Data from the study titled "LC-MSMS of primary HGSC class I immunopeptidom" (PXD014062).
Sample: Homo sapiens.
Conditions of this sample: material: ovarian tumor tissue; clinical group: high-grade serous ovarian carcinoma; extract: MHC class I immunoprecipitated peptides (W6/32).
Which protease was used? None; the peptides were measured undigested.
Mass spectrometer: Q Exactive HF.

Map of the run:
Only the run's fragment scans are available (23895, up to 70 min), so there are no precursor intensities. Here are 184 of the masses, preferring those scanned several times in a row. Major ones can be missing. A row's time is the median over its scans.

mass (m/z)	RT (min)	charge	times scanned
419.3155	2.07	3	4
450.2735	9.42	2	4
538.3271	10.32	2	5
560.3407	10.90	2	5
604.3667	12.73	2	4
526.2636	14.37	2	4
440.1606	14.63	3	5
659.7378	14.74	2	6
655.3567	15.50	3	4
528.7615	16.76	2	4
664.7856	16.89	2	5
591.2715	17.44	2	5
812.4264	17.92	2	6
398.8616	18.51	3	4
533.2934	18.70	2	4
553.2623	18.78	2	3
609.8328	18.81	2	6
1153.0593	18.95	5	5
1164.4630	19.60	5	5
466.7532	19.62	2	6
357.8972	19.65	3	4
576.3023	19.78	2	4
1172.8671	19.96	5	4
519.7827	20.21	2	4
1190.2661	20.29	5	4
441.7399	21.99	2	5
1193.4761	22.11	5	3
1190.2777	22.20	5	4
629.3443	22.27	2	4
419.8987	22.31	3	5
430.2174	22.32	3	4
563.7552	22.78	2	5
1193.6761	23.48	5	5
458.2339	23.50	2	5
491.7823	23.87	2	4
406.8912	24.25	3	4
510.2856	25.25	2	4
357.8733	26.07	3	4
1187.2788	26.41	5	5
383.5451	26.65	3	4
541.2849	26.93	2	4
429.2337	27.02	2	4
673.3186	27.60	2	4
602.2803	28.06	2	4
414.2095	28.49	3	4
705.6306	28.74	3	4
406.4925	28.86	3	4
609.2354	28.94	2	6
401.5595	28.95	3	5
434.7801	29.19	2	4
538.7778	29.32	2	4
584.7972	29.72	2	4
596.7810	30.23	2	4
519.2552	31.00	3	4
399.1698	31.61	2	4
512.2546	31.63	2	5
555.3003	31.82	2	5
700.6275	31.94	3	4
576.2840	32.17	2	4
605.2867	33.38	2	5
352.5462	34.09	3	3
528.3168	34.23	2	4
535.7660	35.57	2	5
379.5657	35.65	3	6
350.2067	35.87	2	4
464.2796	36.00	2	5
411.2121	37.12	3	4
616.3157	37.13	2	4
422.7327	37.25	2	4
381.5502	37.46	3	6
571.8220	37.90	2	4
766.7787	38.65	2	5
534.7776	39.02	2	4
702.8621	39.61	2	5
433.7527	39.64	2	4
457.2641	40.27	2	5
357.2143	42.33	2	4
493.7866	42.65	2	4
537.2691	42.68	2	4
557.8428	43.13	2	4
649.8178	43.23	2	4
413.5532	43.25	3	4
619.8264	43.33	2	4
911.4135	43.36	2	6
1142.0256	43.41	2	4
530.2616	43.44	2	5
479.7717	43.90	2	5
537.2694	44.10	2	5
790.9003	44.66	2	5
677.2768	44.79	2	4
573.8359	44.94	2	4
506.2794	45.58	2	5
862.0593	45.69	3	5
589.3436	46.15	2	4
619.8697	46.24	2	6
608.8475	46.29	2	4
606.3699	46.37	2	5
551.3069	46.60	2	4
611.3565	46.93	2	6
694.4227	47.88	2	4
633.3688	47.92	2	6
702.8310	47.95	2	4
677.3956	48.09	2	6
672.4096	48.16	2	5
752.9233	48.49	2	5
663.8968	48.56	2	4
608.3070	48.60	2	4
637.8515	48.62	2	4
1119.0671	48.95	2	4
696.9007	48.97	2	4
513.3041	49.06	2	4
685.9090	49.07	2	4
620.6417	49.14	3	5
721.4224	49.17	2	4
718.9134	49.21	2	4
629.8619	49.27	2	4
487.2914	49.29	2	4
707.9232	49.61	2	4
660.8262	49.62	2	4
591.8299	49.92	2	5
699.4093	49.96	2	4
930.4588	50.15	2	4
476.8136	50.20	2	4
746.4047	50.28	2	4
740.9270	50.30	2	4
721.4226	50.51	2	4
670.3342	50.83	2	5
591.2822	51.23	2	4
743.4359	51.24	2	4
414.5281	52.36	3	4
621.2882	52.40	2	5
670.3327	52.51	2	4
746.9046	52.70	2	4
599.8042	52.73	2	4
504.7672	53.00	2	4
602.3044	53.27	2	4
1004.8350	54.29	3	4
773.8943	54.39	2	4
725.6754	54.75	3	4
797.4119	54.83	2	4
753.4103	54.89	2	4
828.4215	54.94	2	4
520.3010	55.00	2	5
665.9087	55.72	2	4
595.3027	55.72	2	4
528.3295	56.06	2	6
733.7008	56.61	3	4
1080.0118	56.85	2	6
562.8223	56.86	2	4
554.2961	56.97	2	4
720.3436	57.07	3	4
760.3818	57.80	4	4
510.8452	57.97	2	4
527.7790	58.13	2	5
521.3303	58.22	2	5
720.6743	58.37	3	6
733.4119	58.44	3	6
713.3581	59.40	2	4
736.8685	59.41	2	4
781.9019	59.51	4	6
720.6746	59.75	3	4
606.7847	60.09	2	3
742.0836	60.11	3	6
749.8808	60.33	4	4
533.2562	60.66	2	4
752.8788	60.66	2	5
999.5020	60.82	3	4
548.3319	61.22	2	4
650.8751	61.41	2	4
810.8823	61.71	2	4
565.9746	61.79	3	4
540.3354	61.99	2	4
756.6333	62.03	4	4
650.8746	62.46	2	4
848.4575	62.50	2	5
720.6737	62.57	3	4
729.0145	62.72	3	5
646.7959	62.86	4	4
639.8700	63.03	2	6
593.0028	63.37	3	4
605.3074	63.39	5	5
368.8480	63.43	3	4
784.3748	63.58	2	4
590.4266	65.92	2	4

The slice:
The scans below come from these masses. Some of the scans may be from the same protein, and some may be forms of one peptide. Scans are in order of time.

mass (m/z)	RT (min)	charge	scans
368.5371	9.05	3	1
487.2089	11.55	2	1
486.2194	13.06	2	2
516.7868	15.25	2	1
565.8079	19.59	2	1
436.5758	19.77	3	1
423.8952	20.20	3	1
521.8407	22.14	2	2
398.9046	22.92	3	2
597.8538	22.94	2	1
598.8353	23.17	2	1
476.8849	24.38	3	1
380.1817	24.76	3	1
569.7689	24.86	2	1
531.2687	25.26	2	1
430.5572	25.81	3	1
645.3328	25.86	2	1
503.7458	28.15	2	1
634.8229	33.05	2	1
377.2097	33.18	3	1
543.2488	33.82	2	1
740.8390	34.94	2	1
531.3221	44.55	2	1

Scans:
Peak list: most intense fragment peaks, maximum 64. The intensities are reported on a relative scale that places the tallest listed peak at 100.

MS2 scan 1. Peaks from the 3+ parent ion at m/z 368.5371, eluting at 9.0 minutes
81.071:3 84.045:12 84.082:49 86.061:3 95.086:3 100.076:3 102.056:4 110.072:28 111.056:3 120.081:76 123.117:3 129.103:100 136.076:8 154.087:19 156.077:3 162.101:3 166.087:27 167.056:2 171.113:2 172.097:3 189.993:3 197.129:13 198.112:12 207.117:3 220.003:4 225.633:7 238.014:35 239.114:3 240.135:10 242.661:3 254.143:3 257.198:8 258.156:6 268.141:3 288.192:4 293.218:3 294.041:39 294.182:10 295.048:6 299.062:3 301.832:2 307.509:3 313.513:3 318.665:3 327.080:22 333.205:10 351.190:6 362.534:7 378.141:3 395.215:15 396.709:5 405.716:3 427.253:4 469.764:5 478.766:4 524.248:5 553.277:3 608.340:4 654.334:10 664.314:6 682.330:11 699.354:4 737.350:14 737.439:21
Best candidate: RTHTGEKKF
Estimated confidence: very high, 99%
Protein: Krueppel-like factor 10 (KLF10, Q13118) (or a close relative)
Fragment annotation:
* 120.081 = immonium F
* 84.082 = immonium K-NH3
* 110.072 = immonium H
* 166.087 = y1
* 395.215 = b3
* 198.112 = b3^2
* 84.045 = immonium E-H2O
* 682.330 = b6
* 294.182 = y2
* 654.334 = a6
* 362.534 = precursor-H2O^3
* 258.156 = b2
* 664.314 = b6-H2O
* 469.764 = b8^2
* 396.709 = b7-H2O^2
* 608.340 = y5
* 102.056 = immonium E
* 405.716 = b7^2
* 268.141 = b5-H2O^2

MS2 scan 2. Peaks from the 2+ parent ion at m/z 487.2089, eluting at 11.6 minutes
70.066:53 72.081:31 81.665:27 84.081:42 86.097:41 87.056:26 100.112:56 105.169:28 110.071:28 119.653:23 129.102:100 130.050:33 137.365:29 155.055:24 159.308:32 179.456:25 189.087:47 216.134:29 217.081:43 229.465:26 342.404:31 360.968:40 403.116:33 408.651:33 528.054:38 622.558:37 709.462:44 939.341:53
Best candidate: none found

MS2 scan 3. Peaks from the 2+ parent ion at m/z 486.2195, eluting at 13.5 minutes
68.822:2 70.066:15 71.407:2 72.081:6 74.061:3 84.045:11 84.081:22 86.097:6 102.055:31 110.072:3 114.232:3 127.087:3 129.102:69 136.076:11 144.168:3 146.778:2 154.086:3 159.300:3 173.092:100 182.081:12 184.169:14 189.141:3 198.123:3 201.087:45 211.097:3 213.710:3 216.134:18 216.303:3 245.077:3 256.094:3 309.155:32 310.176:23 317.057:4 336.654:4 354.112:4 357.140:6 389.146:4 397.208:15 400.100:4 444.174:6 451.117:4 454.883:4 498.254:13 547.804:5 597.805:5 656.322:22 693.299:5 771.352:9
Best candidate: AEDGTTSKY
Estimated confidence: very high, 99%
Protein: ATP synthase F(1) complex subunit delta, mitochondrial (ATP5F1D, P30049)
Fragment annotation:
* 173.092 = a2
* 201.087 = b2
* 102.055 = immonium E
* 310.176 = y2
* 84.081 = immonium K-NH3
* 656.322 = y6
* 216.134 = SK internal
* 397.208 = y3
* 498.254 = y4
* 182.081 = y1
* 136.076 = immonium Y
* 84.045 = immonium E-H2O
* 771.352 = y7
* 74.061 = immonium T
* 245.077 = ED internal
* 198.123 = SK-H2O internal

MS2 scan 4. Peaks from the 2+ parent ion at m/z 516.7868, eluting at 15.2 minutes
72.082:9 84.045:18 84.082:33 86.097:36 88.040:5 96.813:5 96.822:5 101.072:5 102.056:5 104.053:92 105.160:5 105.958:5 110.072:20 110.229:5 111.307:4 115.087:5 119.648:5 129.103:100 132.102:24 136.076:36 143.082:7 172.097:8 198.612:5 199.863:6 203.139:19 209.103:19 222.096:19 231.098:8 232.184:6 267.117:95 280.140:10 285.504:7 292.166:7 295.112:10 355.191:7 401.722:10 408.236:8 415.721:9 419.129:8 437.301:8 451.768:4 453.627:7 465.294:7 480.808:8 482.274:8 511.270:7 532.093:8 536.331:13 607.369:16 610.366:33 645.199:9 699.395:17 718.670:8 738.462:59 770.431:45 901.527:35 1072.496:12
Best candidate: MYKKAHAAI
Estimated confidence: very high, 99%
Protein: Large ribosomal subunit protein uL18 (RPL5, P46777)
Fragment annotation:
* 267.117 = a2
* 104.053 = immonium M
* 738.462 = y7
* 86.097 = immonium L/I
* 136.076 = immonium Y
* 901.527 = y8
* 84.082 = immonium K-NH3
* 610.366 = y6
* 132.102 = y1
* 110.072 = immonium H
* 209.103 = AH internal
* 203.139 = y2
* 280.140 = AHA internal
* 295.112 = b2
* 415.721 = b7^2
* 408.236 = KAHA internal
* 482.274 = y5
* 292.166 = YK internal
* 465.294 = KKAH internal
* 143.082 = AA internal
* 115.087 = AA-CO internal

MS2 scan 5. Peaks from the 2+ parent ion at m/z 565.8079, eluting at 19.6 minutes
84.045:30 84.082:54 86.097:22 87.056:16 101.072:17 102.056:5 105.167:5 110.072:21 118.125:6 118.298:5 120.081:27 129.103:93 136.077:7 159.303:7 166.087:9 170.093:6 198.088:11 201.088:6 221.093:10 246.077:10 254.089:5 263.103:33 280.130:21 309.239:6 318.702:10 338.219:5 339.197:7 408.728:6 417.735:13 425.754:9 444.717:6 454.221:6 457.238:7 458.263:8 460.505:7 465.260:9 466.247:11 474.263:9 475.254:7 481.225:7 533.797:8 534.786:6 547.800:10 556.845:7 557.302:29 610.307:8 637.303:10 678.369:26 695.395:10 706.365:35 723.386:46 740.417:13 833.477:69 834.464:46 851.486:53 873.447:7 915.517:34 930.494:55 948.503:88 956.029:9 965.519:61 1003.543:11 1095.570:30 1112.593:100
Best candidate: QSHRTLKNF
Estimated confidence: high, 95%
Protein: Mammaglobin-B (SCGB2A1, O75556)
Fragment annotation:
* 948.503 = b8-NH3
* 833.477 = b7-H2O
* 84.082 = immonium K-NH3
* 851.486 = b7
* 723.386 = b6
* 834.464 = b7-NH3
* 706.365 = b6-NH3
* 915.517 = y7
* 263.103 = y2-NH3
* 84.045 = immonium Q-NH3
* 120.081 = immonium F
* 86.097 = immonium L/I
* 280.130 = y2
* 110.072 = immonium H
* 101.072 = a1
* 87.056 = immonium N
* 417.735 = b7-NH3^2
* 198.088 = b2-H2O
* 695.395 = a6
* 166.087 = y1
* 474.263 = b8-H2O^2
* 458.263 = y7^2
* 610.307 = b5

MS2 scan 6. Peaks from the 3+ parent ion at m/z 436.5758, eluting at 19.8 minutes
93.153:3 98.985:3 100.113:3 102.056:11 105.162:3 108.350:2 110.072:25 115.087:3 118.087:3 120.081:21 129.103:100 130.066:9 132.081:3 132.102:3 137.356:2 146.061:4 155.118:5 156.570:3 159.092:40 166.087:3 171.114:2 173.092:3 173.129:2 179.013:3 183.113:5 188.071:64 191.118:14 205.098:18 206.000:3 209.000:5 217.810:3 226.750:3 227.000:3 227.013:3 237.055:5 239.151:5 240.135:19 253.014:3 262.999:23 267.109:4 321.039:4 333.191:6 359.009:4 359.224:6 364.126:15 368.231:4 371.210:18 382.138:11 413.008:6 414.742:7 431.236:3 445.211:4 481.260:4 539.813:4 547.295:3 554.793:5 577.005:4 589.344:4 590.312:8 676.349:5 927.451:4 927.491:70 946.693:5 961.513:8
Best candidate: KAFDEKKQKW
Estimated confidence: very high, 99%
Protein: TATA box-binding protein-associated factor RNA polymerase I subunit B (TAF1B, Q53T94)
Fragment annotation:
* 159.092 = immonium W
* 120.081 = immonium F
* 205.098 = y1
* 102.056 = immonium E
* 590.312 = y9^2
* 961.513 = y7
* 414.742 = y6-H2O^2
* 359.224 = y5^2
* 333.191 = y2
* 183.113 = b2-NH3
* 554.793 = y8^2
* 589.344 = y4
* 481.260 = y7^2
* 445.211 = b4-NH3

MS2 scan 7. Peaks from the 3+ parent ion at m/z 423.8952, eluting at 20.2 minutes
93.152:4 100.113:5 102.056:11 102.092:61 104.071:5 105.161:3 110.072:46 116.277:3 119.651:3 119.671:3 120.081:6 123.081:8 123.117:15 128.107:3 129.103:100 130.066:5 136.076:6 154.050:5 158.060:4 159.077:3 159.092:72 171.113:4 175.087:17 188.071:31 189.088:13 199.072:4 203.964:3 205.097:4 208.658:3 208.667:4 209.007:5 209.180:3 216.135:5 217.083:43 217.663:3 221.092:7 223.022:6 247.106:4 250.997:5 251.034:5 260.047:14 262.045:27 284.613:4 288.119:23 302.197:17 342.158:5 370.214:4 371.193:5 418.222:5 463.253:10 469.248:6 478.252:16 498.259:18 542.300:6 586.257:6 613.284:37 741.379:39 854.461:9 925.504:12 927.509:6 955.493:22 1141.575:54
Best candidate: KSEALKDRHW
Estimated confidence: very high, 99%
Protein: Cytoplasmic dynein 1 heavy chain 1 (DYNC1H1, Q14204)
Fragment annotation:
* 159.092 = immonium W
* 1141.575 = y9
* 110.072 = immonium H
* 741.379 = y5
* 613.284 = y4
* 288.119 = SEA internal
* 498.259 = y3
* 925.504 = y7
* 102.056 = immonium E
* 463.253 = y7^2
* 854.461 = y6
* 418.222 = precursor-NH3^3
* 216.135 = b2
* 371.193 = y5^2
* 342.158 = y2
* 205.097 = y1

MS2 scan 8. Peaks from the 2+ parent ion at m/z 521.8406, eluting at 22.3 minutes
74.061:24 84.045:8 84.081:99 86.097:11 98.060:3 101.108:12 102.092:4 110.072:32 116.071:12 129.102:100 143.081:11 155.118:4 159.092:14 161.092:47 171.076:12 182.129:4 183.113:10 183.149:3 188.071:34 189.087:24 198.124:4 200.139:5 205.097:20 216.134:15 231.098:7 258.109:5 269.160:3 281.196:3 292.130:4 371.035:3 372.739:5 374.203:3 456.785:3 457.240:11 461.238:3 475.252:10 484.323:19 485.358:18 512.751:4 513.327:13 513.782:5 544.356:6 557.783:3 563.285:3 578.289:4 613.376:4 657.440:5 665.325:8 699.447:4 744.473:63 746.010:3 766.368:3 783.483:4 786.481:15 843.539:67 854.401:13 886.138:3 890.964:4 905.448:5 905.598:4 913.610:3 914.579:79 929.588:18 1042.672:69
Best candidate: KAVSLQRKL
Estimated confidence: very high, 99%
Protein: Zinc finger protein 638 (ZNF638, Q14966)
Fragment annotation:
* 84.081 = immonium K-NH3
* 914.579 = y8
* 1042.672 = precursor
* 843.539 = y7
* 744.473 = y6
* 513.327 = precursor-NH3^2
* 101.108 = a1
* 86.097 = immonium L/I
* 183.113 = b2-NH3
* 84.045 = immonium Q-NH3
* 544.356 = y4
* 657.440 = y5
* 372.739 = y6^2
* 200.139 = b2
* 783.483 = b7
* 182.129 = b2-H2O
* 281.196 = b3-H2O

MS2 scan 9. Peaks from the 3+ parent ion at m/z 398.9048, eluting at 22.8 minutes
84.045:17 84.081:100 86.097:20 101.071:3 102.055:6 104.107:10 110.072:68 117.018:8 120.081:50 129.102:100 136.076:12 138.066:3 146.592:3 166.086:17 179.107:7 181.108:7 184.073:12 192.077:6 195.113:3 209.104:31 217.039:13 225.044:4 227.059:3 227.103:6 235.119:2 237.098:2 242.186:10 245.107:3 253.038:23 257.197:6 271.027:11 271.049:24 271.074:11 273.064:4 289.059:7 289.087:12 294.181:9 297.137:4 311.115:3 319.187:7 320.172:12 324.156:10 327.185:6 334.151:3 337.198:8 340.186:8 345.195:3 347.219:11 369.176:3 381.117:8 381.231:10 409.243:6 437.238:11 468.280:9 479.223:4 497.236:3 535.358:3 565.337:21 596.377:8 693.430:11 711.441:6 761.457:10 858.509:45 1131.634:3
Best candidate: KAHPPELKKF
Estimated confidence: very high, 99%
Protein: Small nuclear ribonucleoprotein G (SNRPG, P62308) (or a close relative)
Fragment annotation:
* 84.081 = immonium K-NH3
* 110.072 = immonium H
* 120.081 = immonium F
* 858.509 = y7
* 565.337 = PPELK internal
* 86.097 = immonium L/I
* 166.086 = y1
* 84.045 = immonium E-H2O
* 320.172 = b3-NH3
* 437.238 = PPEL internal
* 693.430 = PPELKK internal
* 761.457 = y6
* 381.231 = y6^2
* 324.156 = PPE internal
* 294.181 = y2
* 468.280 = PELK internal
* 340.186 = PEL internal
* 337.198 = b3
* 596.377 = PELKK internal
* 319.187 = b3-H2O
* 102.055 = immonium E
* 535.358 = y4

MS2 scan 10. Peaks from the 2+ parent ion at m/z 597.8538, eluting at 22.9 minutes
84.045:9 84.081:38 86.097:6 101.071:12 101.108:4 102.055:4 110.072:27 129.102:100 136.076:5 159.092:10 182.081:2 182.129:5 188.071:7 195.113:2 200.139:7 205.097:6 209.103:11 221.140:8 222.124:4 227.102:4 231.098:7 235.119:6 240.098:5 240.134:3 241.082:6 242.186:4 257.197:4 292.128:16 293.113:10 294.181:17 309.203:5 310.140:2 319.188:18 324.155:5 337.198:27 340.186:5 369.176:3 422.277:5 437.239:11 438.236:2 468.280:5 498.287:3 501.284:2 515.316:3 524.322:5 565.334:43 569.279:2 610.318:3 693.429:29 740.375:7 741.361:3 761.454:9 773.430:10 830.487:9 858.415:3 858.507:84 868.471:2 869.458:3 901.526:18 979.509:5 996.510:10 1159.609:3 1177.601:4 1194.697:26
The same neutral mass as scan 9, at another charge and at about the same time. Recurring here: that scan's b3, y2, y6 and y7.
Best candidate: KAHPPELKKF
Estimated confidence: very high, 99%
Protein: Small nuclear ribonucleoprotein G (SNRPG, P62308) (or a close relative)
Fragment annotation:
* 858.507 = y7
* 565.334 = PPELK internal
* 84.081 = immonium K-NH3
* 693.429 = PPELKK internal
* 337.198 = b3
* 110.072 = immonium H
* 1194.697 = precursor
* 319.188 = b3-H2O
* 901.526 = b8
* 294.181 = y2
* 437.239 = PPEL internal
* 773.430 = b7
* 84.045 = immonium E-H2O
* 761.454 = y6
* 200.139 = b2
* 86.097 = immonium L/I
* 468.280 = PELK internal
* 182.129 = b2-H2O
* 340.186 = PEL internal
* 324.155 = PPE internal
* 309.203 = a3
* 422.277 = y3
* 102.055 = immonium E
* 101.108 = a1
* 498.287 = y8^2
* 515.316 = b9^2

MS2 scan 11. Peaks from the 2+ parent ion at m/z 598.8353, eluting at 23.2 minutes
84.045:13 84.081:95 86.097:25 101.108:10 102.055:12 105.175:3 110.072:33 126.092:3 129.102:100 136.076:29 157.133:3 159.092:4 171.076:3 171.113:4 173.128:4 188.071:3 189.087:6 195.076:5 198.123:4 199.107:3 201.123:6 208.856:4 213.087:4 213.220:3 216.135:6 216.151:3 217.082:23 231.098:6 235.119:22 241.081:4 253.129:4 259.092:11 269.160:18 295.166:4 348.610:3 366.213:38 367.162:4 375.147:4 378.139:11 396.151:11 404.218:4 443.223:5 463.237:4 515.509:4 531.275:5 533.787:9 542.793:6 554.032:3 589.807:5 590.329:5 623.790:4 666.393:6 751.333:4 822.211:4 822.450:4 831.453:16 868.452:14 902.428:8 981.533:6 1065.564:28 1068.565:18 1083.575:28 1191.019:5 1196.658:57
Best candidate: KSLSDTAKPHI
Estimated confidence: very high, 99%
Protein: Krueppel-like factor 10 (KLF10, Q13118)
Fragment annotation:
* 84.081 = immonium K-NH3
* 1196.658 = precursor
* 366.213 = y3
* 110.072 = immonium H
* 1065.564 = b10
* 86.097 = immonium L/I
* 1068.565 = y10
* 269.160 = y2
* 831.453 = b8
* 868.452 = y8
* 101.108 = a1
* 666.393 = y6
* 981.533 = y9
* 216.135 = b2
* 531.275 = b5
* 198.123 = b2-H2O
* 375.147 = SDTA internal
* 199.107 = b2-NH3

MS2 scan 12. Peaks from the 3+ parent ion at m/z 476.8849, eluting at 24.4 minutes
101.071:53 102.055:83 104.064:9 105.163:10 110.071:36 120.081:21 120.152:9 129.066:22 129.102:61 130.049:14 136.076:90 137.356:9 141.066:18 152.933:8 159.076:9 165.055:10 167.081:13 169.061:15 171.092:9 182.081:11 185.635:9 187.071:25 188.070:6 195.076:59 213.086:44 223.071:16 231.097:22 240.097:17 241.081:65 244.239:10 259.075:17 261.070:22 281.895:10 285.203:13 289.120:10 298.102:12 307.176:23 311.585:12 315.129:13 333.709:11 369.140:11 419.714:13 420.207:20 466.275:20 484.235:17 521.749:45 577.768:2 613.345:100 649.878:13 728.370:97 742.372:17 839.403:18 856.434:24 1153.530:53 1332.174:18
Best candidate: EEQGEQDFRKY
Estimated confidence: very high, 99%
Protein: Harmonin (USH1C, Q9Y6N9)
Fragment annotation:
* 613.345 = y4
* 728.370 = y5
* 136.076 = immonium Y
* 102.055 = a1
* 241.081 = b2-H2O
* 1153.530 = y9-NH3
* 101.071 = immonium Q
* 521.749 = y8^2
* 187.071 = GE internal
* 856.434 = y6
* 307.176 = y4^2
* 231.097 = a2
* 120.081 = immonium F
* 420.207 = y6-NH3^2
* 466.275 = y3
* 839.403 = y6-NH3
* 484.235 = y7-H2O^2
* 169.061 = GE-H2O internal
* 285.203 = RK internal
* 315.129 = EQG internal
* 419.714 = y6-H2O^2
* 182.081 = y1
* 369.140 = b3-H2O
* 159.076 = GE-CO internal

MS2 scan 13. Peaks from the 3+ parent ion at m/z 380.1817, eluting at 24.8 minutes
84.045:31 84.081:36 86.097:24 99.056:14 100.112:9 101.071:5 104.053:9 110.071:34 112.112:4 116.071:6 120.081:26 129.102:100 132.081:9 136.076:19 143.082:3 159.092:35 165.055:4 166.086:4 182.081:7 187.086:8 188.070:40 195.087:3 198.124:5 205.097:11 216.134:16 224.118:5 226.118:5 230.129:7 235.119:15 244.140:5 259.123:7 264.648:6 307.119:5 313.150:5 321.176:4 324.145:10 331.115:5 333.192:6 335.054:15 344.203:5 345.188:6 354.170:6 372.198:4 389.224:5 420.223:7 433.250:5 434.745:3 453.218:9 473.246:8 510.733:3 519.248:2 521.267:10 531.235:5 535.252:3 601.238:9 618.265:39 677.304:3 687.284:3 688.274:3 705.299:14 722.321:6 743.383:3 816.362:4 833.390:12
Best candidate: TSRQMDSKW
Estimated confidence: high, 90%
Protein: Unconventional myosin-Ie (MYO1E, Q12965)
Fragment annotation:
* 84.081 = immonium K-NH3
* 159.092 = immonium W
* 84.045 = immonium Q-NH3
* 205.097 = y1
* 104.053 = immonium M
* 187.086 = y1-H2O
* 473.246 = b4
* 420.223 = y3
* 259.123 = y4-H2O^2
* 345.188 = b3
* 333.192 = y2
* 101.071 = immonium Q
* 535.252 = y4
* 510.733 = y8-NH3^2
* 519.248 = y8^2

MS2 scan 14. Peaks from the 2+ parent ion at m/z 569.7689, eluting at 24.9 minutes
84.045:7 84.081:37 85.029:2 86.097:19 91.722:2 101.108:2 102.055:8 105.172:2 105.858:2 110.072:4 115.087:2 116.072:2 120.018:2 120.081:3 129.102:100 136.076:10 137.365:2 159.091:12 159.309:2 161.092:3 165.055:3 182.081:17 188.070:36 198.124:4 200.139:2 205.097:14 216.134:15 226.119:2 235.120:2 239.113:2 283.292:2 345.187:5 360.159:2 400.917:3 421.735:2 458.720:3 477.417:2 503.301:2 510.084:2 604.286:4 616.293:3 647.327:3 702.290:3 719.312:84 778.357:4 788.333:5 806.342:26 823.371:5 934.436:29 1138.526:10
Best candidate: TSRQMDSKW
Estimated confidence: very high, 99%
Protein: Unconventional myosin-Ie (MYO1E, Q12965)
Fragment annotation:
* 719.312 = b6
* 84.081 = immonium K-NH3
* 934.436 = b8
* 806.342 = b7
* 205.097 = y1
* 159.091 = immonium W
* 1138.526 = precursor
* 84.045 = immonium Q-NH3
* 788.333 = b7-H2O
* 345.187 = b3
* 604.286 = b5
* 702.290 = b6-NH3
* 161.092 = a2
* 458.720 = b8-H2O^2
* 360.159 = b6^2
* 101.108 = immonium K

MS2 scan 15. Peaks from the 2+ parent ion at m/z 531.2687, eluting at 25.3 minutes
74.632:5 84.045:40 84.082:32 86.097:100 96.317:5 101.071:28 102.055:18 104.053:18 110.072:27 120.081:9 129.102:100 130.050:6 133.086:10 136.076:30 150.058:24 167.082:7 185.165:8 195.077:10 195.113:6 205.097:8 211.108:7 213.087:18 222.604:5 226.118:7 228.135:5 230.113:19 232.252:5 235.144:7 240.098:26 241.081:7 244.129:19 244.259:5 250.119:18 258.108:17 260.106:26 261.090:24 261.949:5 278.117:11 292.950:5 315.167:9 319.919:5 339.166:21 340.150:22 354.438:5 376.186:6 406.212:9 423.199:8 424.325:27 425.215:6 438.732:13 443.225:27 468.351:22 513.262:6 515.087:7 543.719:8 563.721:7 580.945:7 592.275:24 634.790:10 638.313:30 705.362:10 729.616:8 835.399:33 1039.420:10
Best candidate: QEVIADKQM
Estimated confidence: very high, 99%
Protein: Cytoplasmic dynein 1 heavy chain 1 (DYNC1H1, Q14204)
Fragment annotation:
* 86.097 = immonium L/I
* 84.045 = immonium E-H2O
* 84.082 = immonium K-NH3
* 638.313 = b6-H2O
* 101.071 = a1
* 443.225 = ADKQ internal
* 260.106 = y2-H2O
* 240.098 = b2-H2O
* 150.058 = y1
* 261.090 = y2-NH3
* 592.275 = y5
* 340.150 = b3-NH3
* 339.166 = b3-H2O
* 230.113 = a2
* 104.053 = immonium M
* 102.055 = immonium E
* 258.108 = b2
* 278.117 = y2
* 705.362 = y6
* 315.167 = ADK internal
* 406.212 = y3
* 241.081 = b2-NH3

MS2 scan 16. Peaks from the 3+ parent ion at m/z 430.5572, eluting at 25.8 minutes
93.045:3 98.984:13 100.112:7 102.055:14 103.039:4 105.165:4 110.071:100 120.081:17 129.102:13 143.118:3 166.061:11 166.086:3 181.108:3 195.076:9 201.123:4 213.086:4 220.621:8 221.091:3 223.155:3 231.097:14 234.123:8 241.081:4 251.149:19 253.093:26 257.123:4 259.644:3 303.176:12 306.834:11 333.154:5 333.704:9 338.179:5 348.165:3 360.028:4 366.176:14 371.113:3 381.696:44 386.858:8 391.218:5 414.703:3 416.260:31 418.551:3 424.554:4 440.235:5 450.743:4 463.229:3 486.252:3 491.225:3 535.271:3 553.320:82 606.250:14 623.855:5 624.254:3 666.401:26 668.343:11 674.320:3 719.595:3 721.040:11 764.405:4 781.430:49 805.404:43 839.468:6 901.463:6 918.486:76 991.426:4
Best candidate: EEIHDLHQRI
Estimated confidence: very high, 99%
Protein: Epoxide hydrolase 1 (EPHX1, P07099)
Fragment annotation:
* 110.071 = immonium H
* 553.320 = y4
* 918.486 = y7
* 781.430 = y6
* 416.260 = y3
* 666.401 = y5
* 253.093 = HD internal
* 251.149 = IH internal
* 606.250 = b5-H2O
* 102.055 = a1
* 231.097 = a2
* 366.176 = IHD internal
* 306.834 = y7^3
* 333.704 = y5^2
* 901.463 = y7-NH3
* 391.218 = y6^2
* 764.405 = y6-NH3
* 241.081 = b2-H2O
* 424.554 = precursor-H2O^3
* 450.743 = y7-H2O^2
* 491.225 = b4-H2O
* 624.254 = b5
* 223.155 = IH-CO internal

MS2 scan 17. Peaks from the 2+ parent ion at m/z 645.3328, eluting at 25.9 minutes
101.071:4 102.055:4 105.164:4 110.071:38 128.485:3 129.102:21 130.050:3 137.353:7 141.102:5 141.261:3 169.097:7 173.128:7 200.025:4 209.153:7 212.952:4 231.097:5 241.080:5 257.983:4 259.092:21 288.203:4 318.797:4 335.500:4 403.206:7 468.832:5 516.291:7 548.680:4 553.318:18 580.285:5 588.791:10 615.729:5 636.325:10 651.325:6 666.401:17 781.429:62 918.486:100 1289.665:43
The same neutral mass as scan 16, at another charge and at about the same time. The peaks in common include that scan's y4, y5, y6 and y7.
Best candidate: EEIHDLHQRI
Estimated confidence: very high, 99%
Protein: Epoxide hydrolase 1 (EPHX1, P07099)
Fragment annotation:
* 918.486 = y7
* 781.429 = y6
* 110.071 = immonium H
* 259.092 = b2
* 553.318 = y4
* 666.401 = y5
* 636.325 = precursor-H2O^2
* 516.291 = y8^2
* 231.097 = a2
* 241.080 = b2-H2O
* 102.055 = a1
* 101.071 = immonium Q
* 288.203 = y2

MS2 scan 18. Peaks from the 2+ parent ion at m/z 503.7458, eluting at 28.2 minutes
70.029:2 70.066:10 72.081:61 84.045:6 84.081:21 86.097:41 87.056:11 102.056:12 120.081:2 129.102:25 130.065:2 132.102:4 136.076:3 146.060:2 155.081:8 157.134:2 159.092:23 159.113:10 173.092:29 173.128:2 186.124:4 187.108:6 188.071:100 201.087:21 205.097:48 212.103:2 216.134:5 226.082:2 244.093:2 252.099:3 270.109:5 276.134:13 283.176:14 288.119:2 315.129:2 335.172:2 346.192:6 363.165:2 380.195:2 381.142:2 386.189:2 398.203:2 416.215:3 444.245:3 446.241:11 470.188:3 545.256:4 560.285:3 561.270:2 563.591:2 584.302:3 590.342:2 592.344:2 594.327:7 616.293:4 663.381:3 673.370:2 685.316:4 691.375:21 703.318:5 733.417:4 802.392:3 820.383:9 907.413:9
Best candidate: VSKEGTEAW
Estimated confidence: high, 85%
Protein: Cytoplasmic dynein 1 heavy chain 1 (DYNC1H1, Q14204)
Fragment annotation:
* 72.081 = immonium V
* 205.097 = y1
* 159.092 = immonium W
* 84.081 = immonium K-NH3
* 276.134 = y2
* 102.056 = immonium E
* 159.113 = a2
* 820.383 = y7
* 907.413 = y8
* 187.108 = b2
* 84.045 = immonium E-H2O
* 270.109 = EGT-H2O internal
* 444.245 = b4
* 802.392 = b8
* 416.215 = KEGT internal
* 584.302 = b6-H2O
* 288.119 = EGT internal

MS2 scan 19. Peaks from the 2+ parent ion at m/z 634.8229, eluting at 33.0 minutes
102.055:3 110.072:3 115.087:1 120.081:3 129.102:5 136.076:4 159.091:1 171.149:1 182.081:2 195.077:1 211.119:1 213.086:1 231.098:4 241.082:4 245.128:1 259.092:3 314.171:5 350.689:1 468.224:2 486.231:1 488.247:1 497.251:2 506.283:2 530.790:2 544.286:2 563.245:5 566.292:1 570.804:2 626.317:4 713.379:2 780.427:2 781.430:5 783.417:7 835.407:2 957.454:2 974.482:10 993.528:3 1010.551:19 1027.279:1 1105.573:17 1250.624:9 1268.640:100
Best candidate: EEARAFNRIY
Estimated confidence: high, 90%
Protein: Poly(U)-binding-splicing factor PUF60 (PUF60, Q9UHX1)
Fragment annotation:
* 1268.640 = precursor
* 1010.551 = y8
* 974.482 = b8
* 783.417 = y6
* 231.098 = a2
* 136.076 = immonium Y
* 241.082 = b2-H2O
* 259.092 = b2
* 102.055 = a1
* 993.528 = y8-NH3
* 120.081 = immonium F
* 957.454 = b8-NH3
* 182.081 = y1
* 468.224 = b4-H2O
* 544.286 = b9^2
* 486.231 = b4

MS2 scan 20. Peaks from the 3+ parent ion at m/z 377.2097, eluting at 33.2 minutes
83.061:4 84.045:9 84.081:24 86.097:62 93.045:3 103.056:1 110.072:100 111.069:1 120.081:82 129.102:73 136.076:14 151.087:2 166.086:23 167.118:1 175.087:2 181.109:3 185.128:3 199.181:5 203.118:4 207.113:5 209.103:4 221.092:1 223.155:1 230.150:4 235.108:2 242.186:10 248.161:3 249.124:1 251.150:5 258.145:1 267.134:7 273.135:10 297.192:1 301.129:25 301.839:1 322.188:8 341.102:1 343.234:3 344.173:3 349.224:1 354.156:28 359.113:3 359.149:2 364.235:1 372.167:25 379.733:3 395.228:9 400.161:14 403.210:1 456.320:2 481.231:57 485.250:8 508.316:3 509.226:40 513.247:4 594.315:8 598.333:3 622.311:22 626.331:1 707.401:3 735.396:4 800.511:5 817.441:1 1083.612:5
Best candidate: HYAHLIKTF
Estimated confidence: very high, 99%
Protein: Dedicator of cytokinesis protein 1 (DOCK1, Q14185)
Fragment annotation:
* 110.072 = immonium H
* 120.081 = immonium F
* 86.097 = immonium L/I
* 481.231 = a4
* 509.226 = b4
* 354.156 = b3-H2O
* 372.167 = b3
* 301.129 = b2
* 84.081 = immonium K-NH3
* 166.086 = y1
* 622.311 = b5
* 136.076 = immonium Y
* 273.135 = a2
* 242.186 = IK internal
* 395.228 = y3
* 322.188 = AHL internal
* 485.250 = YAHL internal
* 594.315 = a5
* 267.134 = y2
* 251.150 = HL internal
* 207.113 = YA-CO internal
* 209.103 = AH internal
* 735.396 = b6
* 230.150 = KT internal
* 343.234 = IKT internal
* 508.316 = y4
* 707.401 = a6
* 379.733 = y6^2
* 344.173 = a3
* 181.109 = AH-CO internal
* 456.320 = LIKT internal
* 235.108 = YA internal
* 223.155 = HL-CO internal
* 364.235 = HLI internal
* 249.124 = y2-H2O

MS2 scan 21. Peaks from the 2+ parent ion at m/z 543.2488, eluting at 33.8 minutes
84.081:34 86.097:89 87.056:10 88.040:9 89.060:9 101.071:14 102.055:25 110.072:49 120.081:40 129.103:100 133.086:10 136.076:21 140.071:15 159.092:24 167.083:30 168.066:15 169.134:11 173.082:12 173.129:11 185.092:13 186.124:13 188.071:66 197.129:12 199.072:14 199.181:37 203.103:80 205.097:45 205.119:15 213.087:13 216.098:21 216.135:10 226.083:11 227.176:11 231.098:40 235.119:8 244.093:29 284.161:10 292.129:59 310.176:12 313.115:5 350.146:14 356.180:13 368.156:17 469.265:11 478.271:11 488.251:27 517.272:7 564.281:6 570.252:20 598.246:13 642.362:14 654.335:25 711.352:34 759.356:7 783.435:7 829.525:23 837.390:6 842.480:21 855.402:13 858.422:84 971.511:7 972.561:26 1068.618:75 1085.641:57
Best candidate: TEETHPVSW
Estimated confidence: very high, 99%
Protein: Pleiotropic regulator 1 (PLRG1, O43660)
Fragment annotation:
* 203.103 = a2
* 292.129 = y2
* 110.072 = immonium H
* 205.097 = y1
* 231.098 = b2
* 488.251 = y4
* 102.055 = immonium E
* 159.092 = immonium W
* 570.252 = a5
* 368.156 = ETH internal
* 350.146 = ETH-H2O internal
* 855.402 = y7
* 598.246 = b5
* 213.087 = b2-H2O
* 284.161 = PVS internal
* 837.390 = y7-H2O
Another precursor seems to contribute: ILFGHENRV, charge 2, m/z 542.80; its peaks: b2 227.176, y4 517.272, y5 654.335, y6 711.352, y7 858.422, y8 971.511

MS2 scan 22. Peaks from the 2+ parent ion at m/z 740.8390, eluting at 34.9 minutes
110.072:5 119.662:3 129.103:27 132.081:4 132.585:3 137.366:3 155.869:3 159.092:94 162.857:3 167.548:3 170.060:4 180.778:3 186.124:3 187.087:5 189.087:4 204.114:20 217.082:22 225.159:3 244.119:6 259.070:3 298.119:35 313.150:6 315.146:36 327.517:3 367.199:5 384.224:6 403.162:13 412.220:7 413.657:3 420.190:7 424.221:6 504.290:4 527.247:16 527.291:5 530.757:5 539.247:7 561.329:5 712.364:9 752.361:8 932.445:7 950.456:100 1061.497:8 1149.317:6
Best candidate: SEWQPTNVDGKGY
Estimated confidence: very high, 99%
Protein: Interferon regulatory factor 1 (IRF1, P10914)
Fragment annotation:
* 950.456 = y9
* 159.092 = immonium W
* 315.146 = WQ internal
* 217.082 = b2
* 527.247 = PTNVD internal
* 403.162 = b3
* 1061.497 = y10-NH3
* 752.361 = y7
* 932.445 = y9-H2O
* 539.247 = y5
* 412.220 = PTNV internal
* 313.150 = PTN internal
* 424.221 = y4
* 367.199 = y3
* 530.757 = y10-H2O^2
* 189.087 = a2
* 186.124 = GK internal

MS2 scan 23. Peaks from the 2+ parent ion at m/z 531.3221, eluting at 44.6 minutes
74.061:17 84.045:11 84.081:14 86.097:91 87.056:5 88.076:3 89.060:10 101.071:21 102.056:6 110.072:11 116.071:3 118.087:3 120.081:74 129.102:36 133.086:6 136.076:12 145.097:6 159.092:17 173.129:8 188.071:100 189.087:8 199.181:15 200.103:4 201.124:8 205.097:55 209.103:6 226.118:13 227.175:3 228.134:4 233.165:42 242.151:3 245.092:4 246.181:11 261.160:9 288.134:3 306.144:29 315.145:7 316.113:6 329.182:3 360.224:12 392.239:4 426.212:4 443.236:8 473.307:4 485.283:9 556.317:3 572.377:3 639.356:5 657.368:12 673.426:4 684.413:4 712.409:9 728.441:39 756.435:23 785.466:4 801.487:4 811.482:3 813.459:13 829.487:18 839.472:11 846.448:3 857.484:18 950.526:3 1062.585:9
Best candidate: FLQTVINKV
Estimated confidence: very high, 99%
Protein: Dedicator of cytokinesis protein 1 (DOCK1, Q14185)
Fragment annotation:
* 86.097 = immonium L/I
* 120.081 = immonium F
* 233.165 = a2
* 101.071 = immonium Q
* 74.061 = immonium T
* 84.081 = immonium K-NH3
* 360.224 = y3
* 246.181 = y2
* 84.045 = immonium Q-NH3
* 261.160 = b2
* 87.056 = immonium N
* 684.413 = b6-H2O
* 801.487 = y7
* 392.239 = y7-H2O^2
* 673.426 = y6
* 473.307 = y4
* 572.377 = y5
* 329.182 = QTV internal
* 118.087 = y1

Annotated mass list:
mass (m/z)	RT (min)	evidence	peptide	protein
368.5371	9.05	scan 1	RTHTGEKKF	KLF10 (or a close relative)
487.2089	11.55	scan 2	no label	-
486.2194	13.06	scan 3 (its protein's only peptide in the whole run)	AEDGTTSKY	ATP5F1D (rests on one peptide)
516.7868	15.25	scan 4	MYKKAHAAI	RPL5
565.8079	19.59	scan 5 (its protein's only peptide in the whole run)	QSHRTLKNF	SCGB2A1 (rests on one peptide)
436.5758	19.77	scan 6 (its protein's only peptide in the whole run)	KAFDEKKQKW	TAF1B (rests on one peptide)
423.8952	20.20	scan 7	KSEALKDRHW	DYNC1H1
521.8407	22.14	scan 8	KAVSLQRKL	ZNF638
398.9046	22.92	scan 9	KAHPPELKKF	SNRPG (or a close relative)
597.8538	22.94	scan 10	KAHPPELKKF	SNRPG (or a close relative)
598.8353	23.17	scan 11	KSLSDTAKPHI	KLF10
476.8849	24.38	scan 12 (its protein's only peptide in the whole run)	EEQGEQDFRKY	USH1C (rests on one peptide)
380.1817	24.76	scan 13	TSRQMDSKW	MYO1E
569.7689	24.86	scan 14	TSRQMDSKW	MYO1E
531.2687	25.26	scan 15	QEVIADKQM	DYNC1H1
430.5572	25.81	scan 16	EEIHDLHQRI	EPHX1
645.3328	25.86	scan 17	EEIHDLHQRI	EPHX1
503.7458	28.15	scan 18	VSKEGTEAW	DYNC1H1
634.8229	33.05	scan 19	EEARAFNRIY	PUF60
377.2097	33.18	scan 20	HYAHLIKTF	DOCK1
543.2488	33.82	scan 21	TEETHPVSW	PLRG1
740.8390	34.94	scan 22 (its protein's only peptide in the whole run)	SEWQPTNVDGKGY	IRF1 (rests on one peptide)
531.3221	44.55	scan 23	FLQTVINKV	DOCK1

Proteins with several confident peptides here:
- Scans 1 and 11: 2 peptides of Krueppel-like factor 10 (KLF10, Q13118). These scans cover residues 120-130 and 421-429 of its 480 residues. 1 of the peptides could also come from a close relative.
- Scans 7, 15 and 18: 3 peptides of Cytoplasmic dynein 1 heavy chain 1 (DYNC1H1, Q14204). These scans cover residues 538-546, 1404-1413 and 3268-3276 of its 4646 residues.
- Scans 20 and 23: 2 peptides of Dedicator of cytokinesis protein 1 (DOCK1, Q14185). These scans cover residues 360-368 and 946-954 of its 1865 residues.